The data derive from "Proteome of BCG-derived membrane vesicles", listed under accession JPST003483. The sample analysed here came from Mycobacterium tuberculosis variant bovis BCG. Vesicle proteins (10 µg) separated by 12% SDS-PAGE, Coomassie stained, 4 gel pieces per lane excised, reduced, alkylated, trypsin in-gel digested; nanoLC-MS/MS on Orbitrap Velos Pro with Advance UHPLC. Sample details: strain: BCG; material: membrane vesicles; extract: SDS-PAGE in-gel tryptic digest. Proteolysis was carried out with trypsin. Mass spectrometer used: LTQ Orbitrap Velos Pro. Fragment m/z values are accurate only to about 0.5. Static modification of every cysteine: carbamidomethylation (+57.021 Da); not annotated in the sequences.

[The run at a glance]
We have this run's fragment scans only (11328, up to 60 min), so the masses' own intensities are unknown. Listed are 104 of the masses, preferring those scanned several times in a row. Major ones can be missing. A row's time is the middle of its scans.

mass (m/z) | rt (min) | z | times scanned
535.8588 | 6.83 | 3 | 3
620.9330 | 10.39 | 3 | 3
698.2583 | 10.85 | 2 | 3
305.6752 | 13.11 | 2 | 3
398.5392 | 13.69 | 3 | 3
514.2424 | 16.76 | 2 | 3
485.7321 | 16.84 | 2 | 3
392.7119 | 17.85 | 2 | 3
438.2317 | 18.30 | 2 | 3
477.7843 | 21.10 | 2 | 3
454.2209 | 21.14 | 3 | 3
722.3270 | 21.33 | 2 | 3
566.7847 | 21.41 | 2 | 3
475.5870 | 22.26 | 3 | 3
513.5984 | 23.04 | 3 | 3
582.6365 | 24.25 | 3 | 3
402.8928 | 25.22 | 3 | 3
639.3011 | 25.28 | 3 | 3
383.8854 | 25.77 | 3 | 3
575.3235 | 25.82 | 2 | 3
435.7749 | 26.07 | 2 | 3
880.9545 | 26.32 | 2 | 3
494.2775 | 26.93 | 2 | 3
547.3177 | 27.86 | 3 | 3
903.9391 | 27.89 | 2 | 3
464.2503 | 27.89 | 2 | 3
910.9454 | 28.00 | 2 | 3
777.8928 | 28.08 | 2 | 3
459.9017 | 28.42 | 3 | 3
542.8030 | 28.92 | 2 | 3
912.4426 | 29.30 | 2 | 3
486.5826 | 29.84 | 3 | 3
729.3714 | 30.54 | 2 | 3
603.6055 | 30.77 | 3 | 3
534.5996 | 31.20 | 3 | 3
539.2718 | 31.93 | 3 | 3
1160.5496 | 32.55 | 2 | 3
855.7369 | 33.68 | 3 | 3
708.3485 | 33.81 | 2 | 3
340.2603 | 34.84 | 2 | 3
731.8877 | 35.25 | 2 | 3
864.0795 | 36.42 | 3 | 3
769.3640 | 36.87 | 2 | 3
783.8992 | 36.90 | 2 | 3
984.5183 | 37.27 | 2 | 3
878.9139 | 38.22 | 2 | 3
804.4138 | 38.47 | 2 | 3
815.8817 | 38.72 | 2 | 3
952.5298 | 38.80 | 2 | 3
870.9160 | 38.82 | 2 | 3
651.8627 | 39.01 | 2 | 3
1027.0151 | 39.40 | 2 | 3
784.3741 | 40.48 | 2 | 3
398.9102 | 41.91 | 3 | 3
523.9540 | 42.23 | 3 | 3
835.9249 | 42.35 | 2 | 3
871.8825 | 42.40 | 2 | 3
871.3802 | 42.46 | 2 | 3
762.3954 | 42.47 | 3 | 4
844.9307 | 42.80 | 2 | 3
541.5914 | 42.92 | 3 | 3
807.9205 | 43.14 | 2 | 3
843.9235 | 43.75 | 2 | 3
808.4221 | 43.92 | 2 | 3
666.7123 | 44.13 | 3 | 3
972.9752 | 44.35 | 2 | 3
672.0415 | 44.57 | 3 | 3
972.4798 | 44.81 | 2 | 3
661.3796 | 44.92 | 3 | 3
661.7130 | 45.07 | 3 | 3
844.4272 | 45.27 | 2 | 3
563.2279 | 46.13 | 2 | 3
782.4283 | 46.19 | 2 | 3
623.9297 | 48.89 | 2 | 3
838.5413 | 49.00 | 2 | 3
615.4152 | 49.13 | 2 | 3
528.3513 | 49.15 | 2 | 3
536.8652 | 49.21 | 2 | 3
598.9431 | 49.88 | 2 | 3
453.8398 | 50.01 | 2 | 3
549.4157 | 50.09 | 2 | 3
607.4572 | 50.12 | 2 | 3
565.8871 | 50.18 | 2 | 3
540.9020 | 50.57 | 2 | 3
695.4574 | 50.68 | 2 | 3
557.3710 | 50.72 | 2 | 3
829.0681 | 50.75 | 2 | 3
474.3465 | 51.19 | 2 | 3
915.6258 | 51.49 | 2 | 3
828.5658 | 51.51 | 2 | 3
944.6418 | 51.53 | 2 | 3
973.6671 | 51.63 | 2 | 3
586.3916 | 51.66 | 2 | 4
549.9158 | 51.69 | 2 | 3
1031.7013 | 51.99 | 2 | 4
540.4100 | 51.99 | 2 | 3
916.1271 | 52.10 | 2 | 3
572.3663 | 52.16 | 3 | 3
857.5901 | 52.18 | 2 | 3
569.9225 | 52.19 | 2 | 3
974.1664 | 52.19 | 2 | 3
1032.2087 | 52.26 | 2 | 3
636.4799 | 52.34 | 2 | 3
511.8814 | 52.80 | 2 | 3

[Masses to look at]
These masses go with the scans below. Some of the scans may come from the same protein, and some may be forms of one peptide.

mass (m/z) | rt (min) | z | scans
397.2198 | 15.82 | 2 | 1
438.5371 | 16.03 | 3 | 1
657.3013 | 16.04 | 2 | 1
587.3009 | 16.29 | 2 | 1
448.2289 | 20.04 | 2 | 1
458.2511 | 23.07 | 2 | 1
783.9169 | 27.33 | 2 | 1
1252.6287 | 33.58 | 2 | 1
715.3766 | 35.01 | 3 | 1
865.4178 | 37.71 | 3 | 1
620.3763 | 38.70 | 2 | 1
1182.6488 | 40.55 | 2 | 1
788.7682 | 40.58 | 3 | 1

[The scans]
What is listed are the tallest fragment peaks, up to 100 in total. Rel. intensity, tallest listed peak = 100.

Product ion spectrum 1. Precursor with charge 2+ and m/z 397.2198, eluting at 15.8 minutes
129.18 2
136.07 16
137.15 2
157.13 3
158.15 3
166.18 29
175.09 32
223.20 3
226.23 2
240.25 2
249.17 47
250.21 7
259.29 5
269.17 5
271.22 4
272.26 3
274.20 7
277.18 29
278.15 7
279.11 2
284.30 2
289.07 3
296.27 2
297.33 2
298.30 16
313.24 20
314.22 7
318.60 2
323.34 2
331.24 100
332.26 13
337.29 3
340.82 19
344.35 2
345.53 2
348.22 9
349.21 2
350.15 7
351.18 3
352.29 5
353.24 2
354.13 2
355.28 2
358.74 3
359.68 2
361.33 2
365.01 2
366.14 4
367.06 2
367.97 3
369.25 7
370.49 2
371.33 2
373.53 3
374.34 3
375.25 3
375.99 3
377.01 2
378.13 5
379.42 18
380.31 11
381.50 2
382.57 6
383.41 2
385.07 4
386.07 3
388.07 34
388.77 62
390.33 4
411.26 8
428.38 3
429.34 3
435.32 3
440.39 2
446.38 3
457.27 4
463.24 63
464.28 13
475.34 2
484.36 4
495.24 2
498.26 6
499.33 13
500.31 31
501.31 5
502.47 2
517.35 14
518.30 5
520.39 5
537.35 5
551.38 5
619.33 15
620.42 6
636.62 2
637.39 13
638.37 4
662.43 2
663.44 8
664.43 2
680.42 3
Fragment matches: nothing assigned
Suggested sequence: none found

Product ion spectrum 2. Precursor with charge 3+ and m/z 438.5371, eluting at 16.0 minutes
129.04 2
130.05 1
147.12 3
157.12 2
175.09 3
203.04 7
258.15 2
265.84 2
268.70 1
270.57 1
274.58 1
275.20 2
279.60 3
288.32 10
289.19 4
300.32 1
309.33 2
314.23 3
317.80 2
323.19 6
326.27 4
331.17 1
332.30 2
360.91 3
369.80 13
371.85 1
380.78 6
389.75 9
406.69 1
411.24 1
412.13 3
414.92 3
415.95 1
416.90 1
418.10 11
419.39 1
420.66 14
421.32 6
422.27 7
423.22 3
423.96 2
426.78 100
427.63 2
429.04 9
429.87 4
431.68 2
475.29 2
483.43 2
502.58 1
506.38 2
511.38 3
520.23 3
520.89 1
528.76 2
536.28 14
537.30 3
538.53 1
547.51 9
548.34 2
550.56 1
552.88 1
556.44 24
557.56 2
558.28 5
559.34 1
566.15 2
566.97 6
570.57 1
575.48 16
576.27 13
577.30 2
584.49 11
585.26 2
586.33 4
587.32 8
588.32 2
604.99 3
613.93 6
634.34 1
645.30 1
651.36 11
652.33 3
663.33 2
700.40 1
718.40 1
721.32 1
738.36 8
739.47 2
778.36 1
Fragment matches: y10²⁺ (556.44), b11-H2O²⁺ (575.48), y7²⁺ (420.66), y4 (536.28), y6²⁺ (369.80), b4 (418.10), b11²⁺ (584.49), y5 (651.36), y10-H2O²⁺ (547.51), b8²⁺ (389.75), y6 (738.36), y3 (422.27), b2 (203.04), y11²⁺ (613.93), b6-H2O (558.28), y4 M+1 (537.30), y1 (147.12), y5 M+1 (652.33), a2 (175.09), y3 M+1 (423.22), b10²⁺ (520.23), y2 (275.20), b7 (663.33), y6 M+1 (739.47), b6-H2O M+1 (559.34)
Suggested sequence: SDKSGTSDNFQK
P(correct): 99%
Also possible: none in contention

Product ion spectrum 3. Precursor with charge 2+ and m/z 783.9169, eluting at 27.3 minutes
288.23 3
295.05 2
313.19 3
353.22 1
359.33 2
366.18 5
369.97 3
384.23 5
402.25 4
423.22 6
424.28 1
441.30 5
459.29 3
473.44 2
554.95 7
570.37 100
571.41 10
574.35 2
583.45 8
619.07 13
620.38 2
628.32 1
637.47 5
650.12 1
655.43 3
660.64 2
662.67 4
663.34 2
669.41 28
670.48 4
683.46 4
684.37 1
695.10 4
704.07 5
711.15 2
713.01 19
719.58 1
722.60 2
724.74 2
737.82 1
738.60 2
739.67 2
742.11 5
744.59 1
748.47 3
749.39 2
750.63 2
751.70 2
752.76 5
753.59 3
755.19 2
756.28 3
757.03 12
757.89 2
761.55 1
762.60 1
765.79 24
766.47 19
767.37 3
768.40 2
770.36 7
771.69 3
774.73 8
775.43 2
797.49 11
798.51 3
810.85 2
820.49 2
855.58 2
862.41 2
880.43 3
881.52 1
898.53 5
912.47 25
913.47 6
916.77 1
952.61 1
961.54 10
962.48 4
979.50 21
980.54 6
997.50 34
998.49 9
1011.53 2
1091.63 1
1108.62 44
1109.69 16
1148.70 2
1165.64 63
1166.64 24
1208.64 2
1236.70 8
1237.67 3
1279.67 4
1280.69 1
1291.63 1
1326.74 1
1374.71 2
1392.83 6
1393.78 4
Fragment matches: y5 (570.37), y11 (1165.64), y10 (1108.62), b11 (997.50), y6 (669.41), y8 (912.47), y11 M+1 (1166.64), b11-H2O (979.50), y14²⁺ (713.01), y10 M+1 (1109.69), y12²⁺ (619.07), y7 (797.49), y5 M+1 (571.41), b11 M+1 (998.49), y12 (1236.70), y11²⁺ (583.45), b9 (770.36), y10²⁺ (554.95), b15 (1392.83), y8 M+1 (913.47), b10 (898.53), b5-H2O (384.23), b6-H2O (441.30), b8-H2O (637.47), b5 (402.25), b15 M+1 (1393.78), y6 M+1 (670.48), b14 (1279.67), b8 (655.43), y15²⁺ (748.47), y12 M+1 (1237.67), b6 (459.29), y7 M+1 (798.51), b10-H2O (880.43), y2 (288.23), b4-H2O (313.19), y9 (1011.53), b15-H2O (1374.71), y11-NH3 (1148.70), b14 M+1 (1280.69), b10-H2O M+1 (881.52)
Suggested sequence: AASTAGPVDQVPNALR
P(correct): 99%
Also possible: none in contention

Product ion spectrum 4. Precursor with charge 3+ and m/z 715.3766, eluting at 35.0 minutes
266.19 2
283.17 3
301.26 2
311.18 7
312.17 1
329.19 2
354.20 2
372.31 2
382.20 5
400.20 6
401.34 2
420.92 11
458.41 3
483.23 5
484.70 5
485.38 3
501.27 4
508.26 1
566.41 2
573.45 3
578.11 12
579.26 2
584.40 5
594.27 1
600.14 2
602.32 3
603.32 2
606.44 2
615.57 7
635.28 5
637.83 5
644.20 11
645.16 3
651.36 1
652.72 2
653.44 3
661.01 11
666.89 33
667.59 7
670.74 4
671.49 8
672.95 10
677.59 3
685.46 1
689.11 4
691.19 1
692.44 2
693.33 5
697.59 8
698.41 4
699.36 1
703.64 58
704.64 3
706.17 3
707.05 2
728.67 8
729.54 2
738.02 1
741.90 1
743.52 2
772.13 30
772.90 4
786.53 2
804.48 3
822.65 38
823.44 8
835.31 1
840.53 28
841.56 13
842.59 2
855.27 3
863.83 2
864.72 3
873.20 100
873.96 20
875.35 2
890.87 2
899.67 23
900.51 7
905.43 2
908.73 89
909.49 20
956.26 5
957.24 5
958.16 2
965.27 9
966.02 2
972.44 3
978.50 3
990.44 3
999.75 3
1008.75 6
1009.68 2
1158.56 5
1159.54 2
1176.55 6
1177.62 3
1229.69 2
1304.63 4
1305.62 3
Fragment matches: y16²⁺ (873.20), y17²⁺ (908.73), y15²⁺ (822.65), y19-H2O³⁺ (666.89), y14²⁺ (772.13), y8 (840.53), y17-H2O²⁺ (899.67), y8 M+1 (841.56), y10²⁺ (578.11), y8²⁺ (420.92), y19³⁺ (672.95), y18²⁺ (965.27), y13²⁺ (728.67), b4-H2O (311.18), y19²⁺ (1008.75), b5 (400.20), b12 (1176.55), b6-H2O (483.23), b7-H2O (584.40), b5-H2O (382.20), b13 (1304.63), b6 (501.27), b12 M+1 (1177.62), b9 (804.48), b11-H2O (972.44), b13 M+1 (1305.62), b7 (602.32), y4 (458.41), b11 (990.44), y5 (573.45), b4 (329.19), b5 M+1 (401.34)
Suggested sequence: GASLATTSDADWKPVADILGR
P(correct): 99%
Also possible: none in contention

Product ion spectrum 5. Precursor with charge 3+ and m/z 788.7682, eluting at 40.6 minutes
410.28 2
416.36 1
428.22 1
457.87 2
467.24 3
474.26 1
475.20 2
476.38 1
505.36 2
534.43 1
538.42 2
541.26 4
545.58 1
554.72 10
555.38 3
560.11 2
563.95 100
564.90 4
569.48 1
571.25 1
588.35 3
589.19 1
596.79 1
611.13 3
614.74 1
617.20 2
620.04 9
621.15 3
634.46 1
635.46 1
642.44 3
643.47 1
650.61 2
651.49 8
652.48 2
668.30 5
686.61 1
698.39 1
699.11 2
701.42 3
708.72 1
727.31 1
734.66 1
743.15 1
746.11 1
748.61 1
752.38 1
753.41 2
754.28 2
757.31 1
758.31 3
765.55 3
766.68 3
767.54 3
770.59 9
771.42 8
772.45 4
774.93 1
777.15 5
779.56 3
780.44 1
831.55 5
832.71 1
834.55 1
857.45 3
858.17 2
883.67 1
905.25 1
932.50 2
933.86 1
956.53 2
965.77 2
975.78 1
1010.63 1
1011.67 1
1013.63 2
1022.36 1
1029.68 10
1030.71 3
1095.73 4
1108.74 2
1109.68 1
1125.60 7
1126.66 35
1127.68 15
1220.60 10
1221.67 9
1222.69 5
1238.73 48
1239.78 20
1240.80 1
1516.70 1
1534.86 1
Fragment matches: b12 (1238.73), y10 (1126.66), y10 M+1 (1127.68), y9 (1029.68), b12-H2O (1220.60), b12-H2O M+1 (1221.67), b12²⁺ (620.04), b6 (651.49), b11 (1125.60), y7 (831.55), b13²⁺ (668.30), b21²⁺ (1095.73), b4 (467.24), b15²⁺ (767.54), y16²⁺ (857.45), y9 M+1 (1030.71), b7 (765.55), y10-H2O (1108.74), b6 M+1 (652.48), y7 M+1 (832.71), y10-H2O M+1 (1109.68)
Suggested sequence: PQIQALNSGTDLPPTPISVIFR
P(correct): 99%
Also possible: none in contention

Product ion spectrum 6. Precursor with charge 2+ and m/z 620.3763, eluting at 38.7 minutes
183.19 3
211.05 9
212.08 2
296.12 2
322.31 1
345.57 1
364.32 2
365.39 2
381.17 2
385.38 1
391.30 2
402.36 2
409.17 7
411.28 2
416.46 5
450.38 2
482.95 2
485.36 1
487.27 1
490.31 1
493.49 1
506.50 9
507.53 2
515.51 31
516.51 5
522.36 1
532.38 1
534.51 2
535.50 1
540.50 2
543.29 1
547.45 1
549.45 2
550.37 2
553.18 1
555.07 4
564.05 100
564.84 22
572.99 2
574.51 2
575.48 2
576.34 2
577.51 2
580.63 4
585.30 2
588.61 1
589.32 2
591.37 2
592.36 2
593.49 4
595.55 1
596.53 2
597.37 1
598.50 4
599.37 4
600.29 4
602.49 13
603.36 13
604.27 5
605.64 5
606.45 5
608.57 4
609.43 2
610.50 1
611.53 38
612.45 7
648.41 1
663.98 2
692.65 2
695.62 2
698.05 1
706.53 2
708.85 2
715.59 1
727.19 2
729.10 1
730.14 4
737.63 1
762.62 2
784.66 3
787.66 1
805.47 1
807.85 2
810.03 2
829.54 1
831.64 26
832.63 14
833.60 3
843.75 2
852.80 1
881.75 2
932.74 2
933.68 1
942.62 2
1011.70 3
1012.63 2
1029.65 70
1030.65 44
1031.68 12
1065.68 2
Fragment matches: y10²⁺ (564.05), y9 (1029.65), y9 M+1 (1030.65), precursor-H2O²⁺ (611.53), y9²⁺ (515.51), y7 (831.64), y7 M+1 (832.63), y5-H2O (603.36), b2 (211.05), b5 or y9-H2O²⁺ (506.50), b4 (409.17), y5-H2O M+1 (604.27), y7²⁺ (416.46), a2 (183.19), y9-H2O (1011.70), a6 (591.37), y4 (534.51)
Suggested sequence: LPPTPISVIFR
P(correct): 99%
Also possible: none in contention

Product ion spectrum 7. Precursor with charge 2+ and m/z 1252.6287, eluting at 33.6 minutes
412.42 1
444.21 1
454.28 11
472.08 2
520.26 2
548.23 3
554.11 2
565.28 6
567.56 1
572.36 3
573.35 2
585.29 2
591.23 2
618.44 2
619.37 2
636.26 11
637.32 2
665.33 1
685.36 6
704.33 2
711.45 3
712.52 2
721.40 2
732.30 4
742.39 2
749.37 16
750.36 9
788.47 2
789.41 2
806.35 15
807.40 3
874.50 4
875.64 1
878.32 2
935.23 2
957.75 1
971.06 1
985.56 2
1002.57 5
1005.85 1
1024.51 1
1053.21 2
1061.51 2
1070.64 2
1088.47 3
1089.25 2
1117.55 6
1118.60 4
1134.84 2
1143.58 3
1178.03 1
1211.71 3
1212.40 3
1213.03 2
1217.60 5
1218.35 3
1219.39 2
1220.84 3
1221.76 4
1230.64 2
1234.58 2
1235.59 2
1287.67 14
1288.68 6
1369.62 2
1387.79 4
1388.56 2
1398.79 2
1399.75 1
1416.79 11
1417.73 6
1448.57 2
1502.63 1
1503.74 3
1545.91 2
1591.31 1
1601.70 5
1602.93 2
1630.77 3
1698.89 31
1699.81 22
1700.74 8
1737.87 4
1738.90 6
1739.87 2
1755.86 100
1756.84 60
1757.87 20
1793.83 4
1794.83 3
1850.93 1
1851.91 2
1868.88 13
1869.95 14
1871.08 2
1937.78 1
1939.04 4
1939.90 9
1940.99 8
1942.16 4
Fragment matches: y17 (1755.86), y17 M+1 (1756.84), y16 (1698.89), y16 M+1 (1699.81), b7 (749.37), b8 (806.35), y12 (1287.67), y18 M+1 (1869.95), y18 (1868.88), b6 (636.26), y4 (454.28), y13 (1416.79), y19 (1939.90), b7 M+1 (750.36), y19 M+1 (1940.99), b5 (565.28), y13 M+1 (1417.73), y17-NH3 (1738.90), y12 M+1 (1288.68), y10 (1117.55), y9 (1002.57), y15 (1601.70), b12 (1217.60), y17-H2O (1737.87), b17 (1793.83), y8 (874.50), b14 (1387.79), b7-NH3 (732.30), y10 M+1 (1118.60), b5-NH3 (548.23), b8 M+1 (807.40), b16 (1630.77), b11 (1088.47), y22²⁺ (1143.58), y7 (711.45), b17 M+1 (1794.83), b6-NH3 (619.37), a7 (721.40), y18-NH3 (1851.91), y9-NH3 (985.56), b14-H2O (1369.62), y17-NH3 M+1 (1739.87), y11 (1230.64), b15 (1502.63), y8 M+1 (875.64)
Suggested sequence: AFM[+15.9949]QAAIGPGQEGLDQYGSIPLPK
P(correct): 99%
Also possible: none in contention

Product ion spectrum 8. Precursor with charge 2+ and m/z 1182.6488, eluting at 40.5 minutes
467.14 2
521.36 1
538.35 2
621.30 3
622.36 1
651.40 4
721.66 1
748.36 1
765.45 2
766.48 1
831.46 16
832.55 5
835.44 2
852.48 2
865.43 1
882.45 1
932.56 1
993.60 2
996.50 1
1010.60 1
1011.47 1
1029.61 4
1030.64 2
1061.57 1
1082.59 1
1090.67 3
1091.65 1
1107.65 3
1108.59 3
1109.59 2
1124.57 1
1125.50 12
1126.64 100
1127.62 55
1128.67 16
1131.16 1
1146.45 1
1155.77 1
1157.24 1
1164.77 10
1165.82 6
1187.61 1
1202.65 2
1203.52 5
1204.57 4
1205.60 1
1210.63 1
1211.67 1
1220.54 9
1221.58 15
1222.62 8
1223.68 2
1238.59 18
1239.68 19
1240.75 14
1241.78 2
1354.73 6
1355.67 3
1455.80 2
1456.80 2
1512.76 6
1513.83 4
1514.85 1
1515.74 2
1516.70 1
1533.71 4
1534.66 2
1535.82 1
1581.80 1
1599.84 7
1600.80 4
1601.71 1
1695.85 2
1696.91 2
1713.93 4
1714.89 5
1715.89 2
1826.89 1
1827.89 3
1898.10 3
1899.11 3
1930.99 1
The same neutral mass as scan 5, in a different charge state and at about the same time. Shared peaks include scan 5's b4, b6, b7, b11, b12, y7, y9 and y10.
Fragment matches: y10 (1126.64), y10 M+1 (1127.62), y11 (1239.68), b12 (1238.59), y7 (831.46), b12-NH3 (1221.58), y11 M+1 (1240.75), b11 (1125.50), b12-H2O (1220.54), b12-NH3 M+1 (1222.62), y15 (1599.84), y14 (1512.76), y12 (1354.73), y16 M+1 (1714.89), y7 M+1 (832.55), y16 (1713.93), y14 M+1 (1513.83), b6 (651.40), b15 (1533.71), y9 (1029.61), y15 M+1 (1600.80), y18 (1898.10), y12 M+1 (1355.67), y18 M+1 (1899.11), y5 (621.30), y13 (1455.80), b15 M+1 (1534.66), b4 (467.14), b7 (765.45), b8 (852.48), y9 M+1 (1030.64), y13 M+1 (1456.80), y5 M+1 (622.36), y8 (932.56), b7 M+1 (766.48)
Suggested sequence: PQIQALNSGTDLPPTPISVIFR
P(correct): 99%
Also possible: none in contention

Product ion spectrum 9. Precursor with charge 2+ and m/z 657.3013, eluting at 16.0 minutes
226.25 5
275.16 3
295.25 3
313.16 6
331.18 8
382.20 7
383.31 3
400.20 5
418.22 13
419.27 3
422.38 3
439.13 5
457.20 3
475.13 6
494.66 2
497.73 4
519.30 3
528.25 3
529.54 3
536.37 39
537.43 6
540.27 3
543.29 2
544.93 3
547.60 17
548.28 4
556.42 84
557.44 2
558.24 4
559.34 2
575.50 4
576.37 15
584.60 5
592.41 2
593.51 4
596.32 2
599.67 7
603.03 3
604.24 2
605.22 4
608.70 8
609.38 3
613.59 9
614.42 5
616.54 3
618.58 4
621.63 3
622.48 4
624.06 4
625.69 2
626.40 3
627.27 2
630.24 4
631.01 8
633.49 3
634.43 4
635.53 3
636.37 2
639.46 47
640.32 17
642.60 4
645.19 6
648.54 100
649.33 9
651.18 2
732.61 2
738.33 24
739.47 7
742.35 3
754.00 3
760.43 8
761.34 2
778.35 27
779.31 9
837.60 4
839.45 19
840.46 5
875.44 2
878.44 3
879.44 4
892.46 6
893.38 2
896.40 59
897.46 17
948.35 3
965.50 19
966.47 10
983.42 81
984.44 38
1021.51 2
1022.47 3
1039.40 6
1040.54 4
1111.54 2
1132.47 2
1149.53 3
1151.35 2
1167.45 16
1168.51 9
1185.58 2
The same neutral mass as scan 2, in a different charge state and at about the same time. Shared peaks include scan 2's b4, y2, y3, y4, y6 and y10²⁺.
Fragment matches: precursor-H2O²⁺ (648.54), y10²⁺ (556.42), y9 (983.42), y8 (896.40), y4 (536.37), y9 M+1 (984.44), b8 (778.35), y6 (738.33), y7 (839.45), y9-H2O (965.50), y8 M+1 (897.46), b11 (1167.45), b6 (576.37), b4 (418.22), b8 M+1 (779.31), b11 M+1 (1168.51), b3 (331.18), b8-H2O (760.43), y6 M+1 (739.47), b10 (1039.40), b3-H2O (313.16), b9 (892.46), y4 M+1 (537.43), b4-H2O (400.20), y7 M+1 (840.46), b6-H2O (558.24), b10 M+1 (1040.54), y8-NH3 (879.44), b11-H2O (1149.53), y8-H2O (878.44), y2 (275.16), y4-NH3 (519.30), b5-H2O (457.20), y3 (422.38), b10-NH3 (1022.47), b4 M+1 (419.27), b9-NH3 (875.44), y10 (1111.54), b10-H2O (1021.51), b9 M+1 (893.38)
Suggested sequence: SDKSGTSDNFQK
P(correct): 99%
Also possible: none in contention

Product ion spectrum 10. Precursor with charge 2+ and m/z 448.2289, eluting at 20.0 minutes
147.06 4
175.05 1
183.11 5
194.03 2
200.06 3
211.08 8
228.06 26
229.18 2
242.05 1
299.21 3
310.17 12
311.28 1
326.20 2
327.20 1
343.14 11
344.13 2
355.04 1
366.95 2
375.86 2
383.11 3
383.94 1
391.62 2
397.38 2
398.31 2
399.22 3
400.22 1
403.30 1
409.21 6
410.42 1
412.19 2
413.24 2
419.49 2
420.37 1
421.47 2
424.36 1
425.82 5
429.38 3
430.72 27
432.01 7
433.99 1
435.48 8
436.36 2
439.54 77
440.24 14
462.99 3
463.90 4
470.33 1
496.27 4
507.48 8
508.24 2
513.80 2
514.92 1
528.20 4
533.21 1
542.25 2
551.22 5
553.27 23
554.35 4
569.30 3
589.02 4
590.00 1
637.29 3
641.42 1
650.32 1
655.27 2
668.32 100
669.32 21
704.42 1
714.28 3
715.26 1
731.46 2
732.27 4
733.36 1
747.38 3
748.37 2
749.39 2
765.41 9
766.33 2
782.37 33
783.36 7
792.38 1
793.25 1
Fragment matches: y6 (668.32), precursor-H2O²⁺ (439.54), y7 (782.37), b2 (228.06), y5 (553.27), y6 M+1 (669.32), y2 (310.17), b3 (343.14), y7-NH3 (765.41), b2-NH3 (211.08), y7 M+1 (783.36), y3 (409.21), b7-NH3 (732.27), y5 M+1 (554.35), y4 (496.27), y1 (147.06), b6-NH3 (569.30), b4-NH3 (383.11), a2 (200.06), y7-NH3 M+1 (766.33), b7-NH3 M+1 (733.36)
Suggested sequence: LNDGSVYK
P(correct): 99%
Also possible: none in contention

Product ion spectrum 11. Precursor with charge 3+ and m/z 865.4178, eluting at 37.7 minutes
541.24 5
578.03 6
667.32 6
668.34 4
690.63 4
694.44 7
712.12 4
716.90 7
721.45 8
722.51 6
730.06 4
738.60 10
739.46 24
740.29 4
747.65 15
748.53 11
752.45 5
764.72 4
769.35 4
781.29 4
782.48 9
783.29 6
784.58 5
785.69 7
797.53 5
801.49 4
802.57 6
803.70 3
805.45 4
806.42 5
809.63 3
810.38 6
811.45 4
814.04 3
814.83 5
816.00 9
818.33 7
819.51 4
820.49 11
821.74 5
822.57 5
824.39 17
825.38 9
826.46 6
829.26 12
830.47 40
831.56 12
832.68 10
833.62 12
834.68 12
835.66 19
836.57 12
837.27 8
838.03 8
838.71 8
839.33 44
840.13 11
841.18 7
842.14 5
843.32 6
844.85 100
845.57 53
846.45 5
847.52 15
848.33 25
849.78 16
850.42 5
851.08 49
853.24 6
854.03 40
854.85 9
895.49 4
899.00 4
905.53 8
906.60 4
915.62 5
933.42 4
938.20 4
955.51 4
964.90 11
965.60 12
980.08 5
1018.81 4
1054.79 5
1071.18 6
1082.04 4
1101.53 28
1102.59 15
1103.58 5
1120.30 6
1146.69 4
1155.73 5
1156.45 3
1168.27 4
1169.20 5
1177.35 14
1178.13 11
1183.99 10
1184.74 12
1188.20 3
Fragment matches: b16²⁺ (845.57), y11 (1101.53), y11 M+1 (1102.59), b14²⁺ or y15²⁺ (747.65), y23²⁺ (1177.35), y8 (834.68), b7-NH3 or y16-H2O²⁺ (782.48), y9 (905.53), y7 (721.45), y9 M+1 (906.60)
Suggested sequence: QLNMAQIITSAGPDPVAITTESVGK plus an iron(III) ion in place of three protons (+52.911 Da), site not determined
P(correct): 40%
Also possible: none in contention

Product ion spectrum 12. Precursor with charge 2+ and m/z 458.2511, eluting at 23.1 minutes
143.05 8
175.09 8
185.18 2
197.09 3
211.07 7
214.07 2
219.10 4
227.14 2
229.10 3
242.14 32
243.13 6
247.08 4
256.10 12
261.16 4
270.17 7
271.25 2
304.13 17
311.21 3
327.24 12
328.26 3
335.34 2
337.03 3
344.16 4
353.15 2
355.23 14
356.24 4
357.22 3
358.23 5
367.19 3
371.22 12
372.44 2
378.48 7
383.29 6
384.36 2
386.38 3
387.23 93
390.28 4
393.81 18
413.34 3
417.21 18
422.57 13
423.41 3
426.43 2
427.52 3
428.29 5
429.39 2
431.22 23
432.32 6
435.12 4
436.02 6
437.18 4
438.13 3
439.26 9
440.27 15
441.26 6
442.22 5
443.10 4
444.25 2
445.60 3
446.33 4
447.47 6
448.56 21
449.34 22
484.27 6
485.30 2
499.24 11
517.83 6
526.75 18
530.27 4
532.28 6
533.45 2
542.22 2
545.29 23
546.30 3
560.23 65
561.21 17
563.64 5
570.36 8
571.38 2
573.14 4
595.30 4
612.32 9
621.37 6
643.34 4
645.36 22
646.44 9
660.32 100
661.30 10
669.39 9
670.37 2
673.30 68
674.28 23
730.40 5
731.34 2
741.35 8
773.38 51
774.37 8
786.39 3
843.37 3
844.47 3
Fragment matches: y5 (660.32), y6²⁺ (387.23), y6 (773.38), y4 (545.29), precursor-H2O²⁺ (449.34), y3 (417.21), y2 (304.13), b3 (256.10), b4 (371.22), b5 (499.24), y5 M+1 (661.30), b6 (612.32), y6 M+1 (774.37), y1 (175.09), b7 (741.35), b2 (143.05), b6-NH3 (595.30), y7 (844.47), y4 M+1 (546.30), b4-H2O (353.15)
Suggested sequence: AAIDQIER
P(correct): 99%
Also possible: none in contention

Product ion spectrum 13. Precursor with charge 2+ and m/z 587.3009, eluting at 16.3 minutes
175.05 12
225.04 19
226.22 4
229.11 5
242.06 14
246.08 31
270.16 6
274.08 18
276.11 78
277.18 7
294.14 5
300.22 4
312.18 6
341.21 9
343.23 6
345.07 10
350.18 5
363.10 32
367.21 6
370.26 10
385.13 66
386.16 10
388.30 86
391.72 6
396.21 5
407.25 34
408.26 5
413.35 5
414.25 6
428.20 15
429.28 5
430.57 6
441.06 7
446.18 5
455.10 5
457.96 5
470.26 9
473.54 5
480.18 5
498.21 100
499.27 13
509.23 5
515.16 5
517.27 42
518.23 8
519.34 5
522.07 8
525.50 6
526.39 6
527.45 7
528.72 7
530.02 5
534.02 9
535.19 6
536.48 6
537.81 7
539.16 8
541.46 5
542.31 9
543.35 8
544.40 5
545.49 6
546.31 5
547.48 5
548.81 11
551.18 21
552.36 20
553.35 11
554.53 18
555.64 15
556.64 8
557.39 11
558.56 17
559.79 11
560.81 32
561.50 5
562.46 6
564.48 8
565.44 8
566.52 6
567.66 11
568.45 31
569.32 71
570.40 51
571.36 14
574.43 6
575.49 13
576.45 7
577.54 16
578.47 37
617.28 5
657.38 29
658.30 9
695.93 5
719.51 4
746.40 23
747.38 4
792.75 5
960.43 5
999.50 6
Fragment matches: y5 (517.27), precursor-H2O²⁺ (578.47), y2 (246.08), b6 (657.38), y7 (746.40), b4 (428.20), y1 (175.05), y3 (345.07), b6 M+1 (658.30), b5 (542.31), y5 M+1 (518.23), b10 (999.50), y9 (960.43), y2-NH3 (229.11), y4 (446.18), y7 M+1 (747.38)
Suggested sequence: GRVDNDATVAR
P(correct): 90%
Also possible: none in contention

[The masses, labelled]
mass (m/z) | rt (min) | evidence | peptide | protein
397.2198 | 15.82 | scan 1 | not assigned | -
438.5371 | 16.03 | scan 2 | SDKSGTSDNFQK | pstS2
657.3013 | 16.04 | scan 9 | SDKSGTSDNFQK | pstS2
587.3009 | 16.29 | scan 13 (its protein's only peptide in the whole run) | GRVDNDATVAR | hemB (rests on one peptide)
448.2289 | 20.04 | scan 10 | LNDGSVYK | DUF1259 domain-containing protein (A0AB73YJA9)
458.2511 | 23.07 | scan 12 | AAIDQIER | mtrB
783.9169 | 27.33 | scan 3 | AASTAGPVDQVPNALR | mtrB
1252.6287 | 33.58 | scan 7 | AFM[+15.9949]QAAIGPGQEGLDQYGSIPLPK | pstS2
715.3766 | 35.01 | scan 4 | GASLATTSDADWKPVADILGR | DUF1259 domain-containing protein (A0AB73YJA9)
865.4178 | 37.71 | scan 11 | QLNMAQIITSAGPDPVAITTESVGK with an iron(III) ion in place of three protons (+52.911 Da); the site is not settled (only a guess) | pstS2, if the peptide is right
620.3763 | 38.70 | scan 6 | LPPTPISVIFR | pstS2
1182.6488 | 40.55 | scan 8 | PQIQALNSGTDLPPTPISVIFR | pstS2
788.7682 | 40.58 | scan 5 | PQIQALNSGTDLPPTPISVIFR | pstS2

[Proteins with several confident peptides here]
- Scans 2, 5, 6, 7, 8 and 9: 4 peptides of Phosphate-binding protein PstS 2 (pstS2, P9WGT9). These scans cover residues 166-199 and 333-356 of its 370 residues. Scan 11 may belong here too.
- Scans 3 and 12: 2 peptides of Sensor histidine kinase MtrB (mtrB, P9WGK8). These scans cover residues 76-83 and 140-155 of its 567 residues.
- Scans 4 and 10: 2 peptides of DUF1259 domain-containing protein (DSJ38_03410, A0AB73YJA9). These scans cover residues 39-59 and 63-70 of its 316 residues.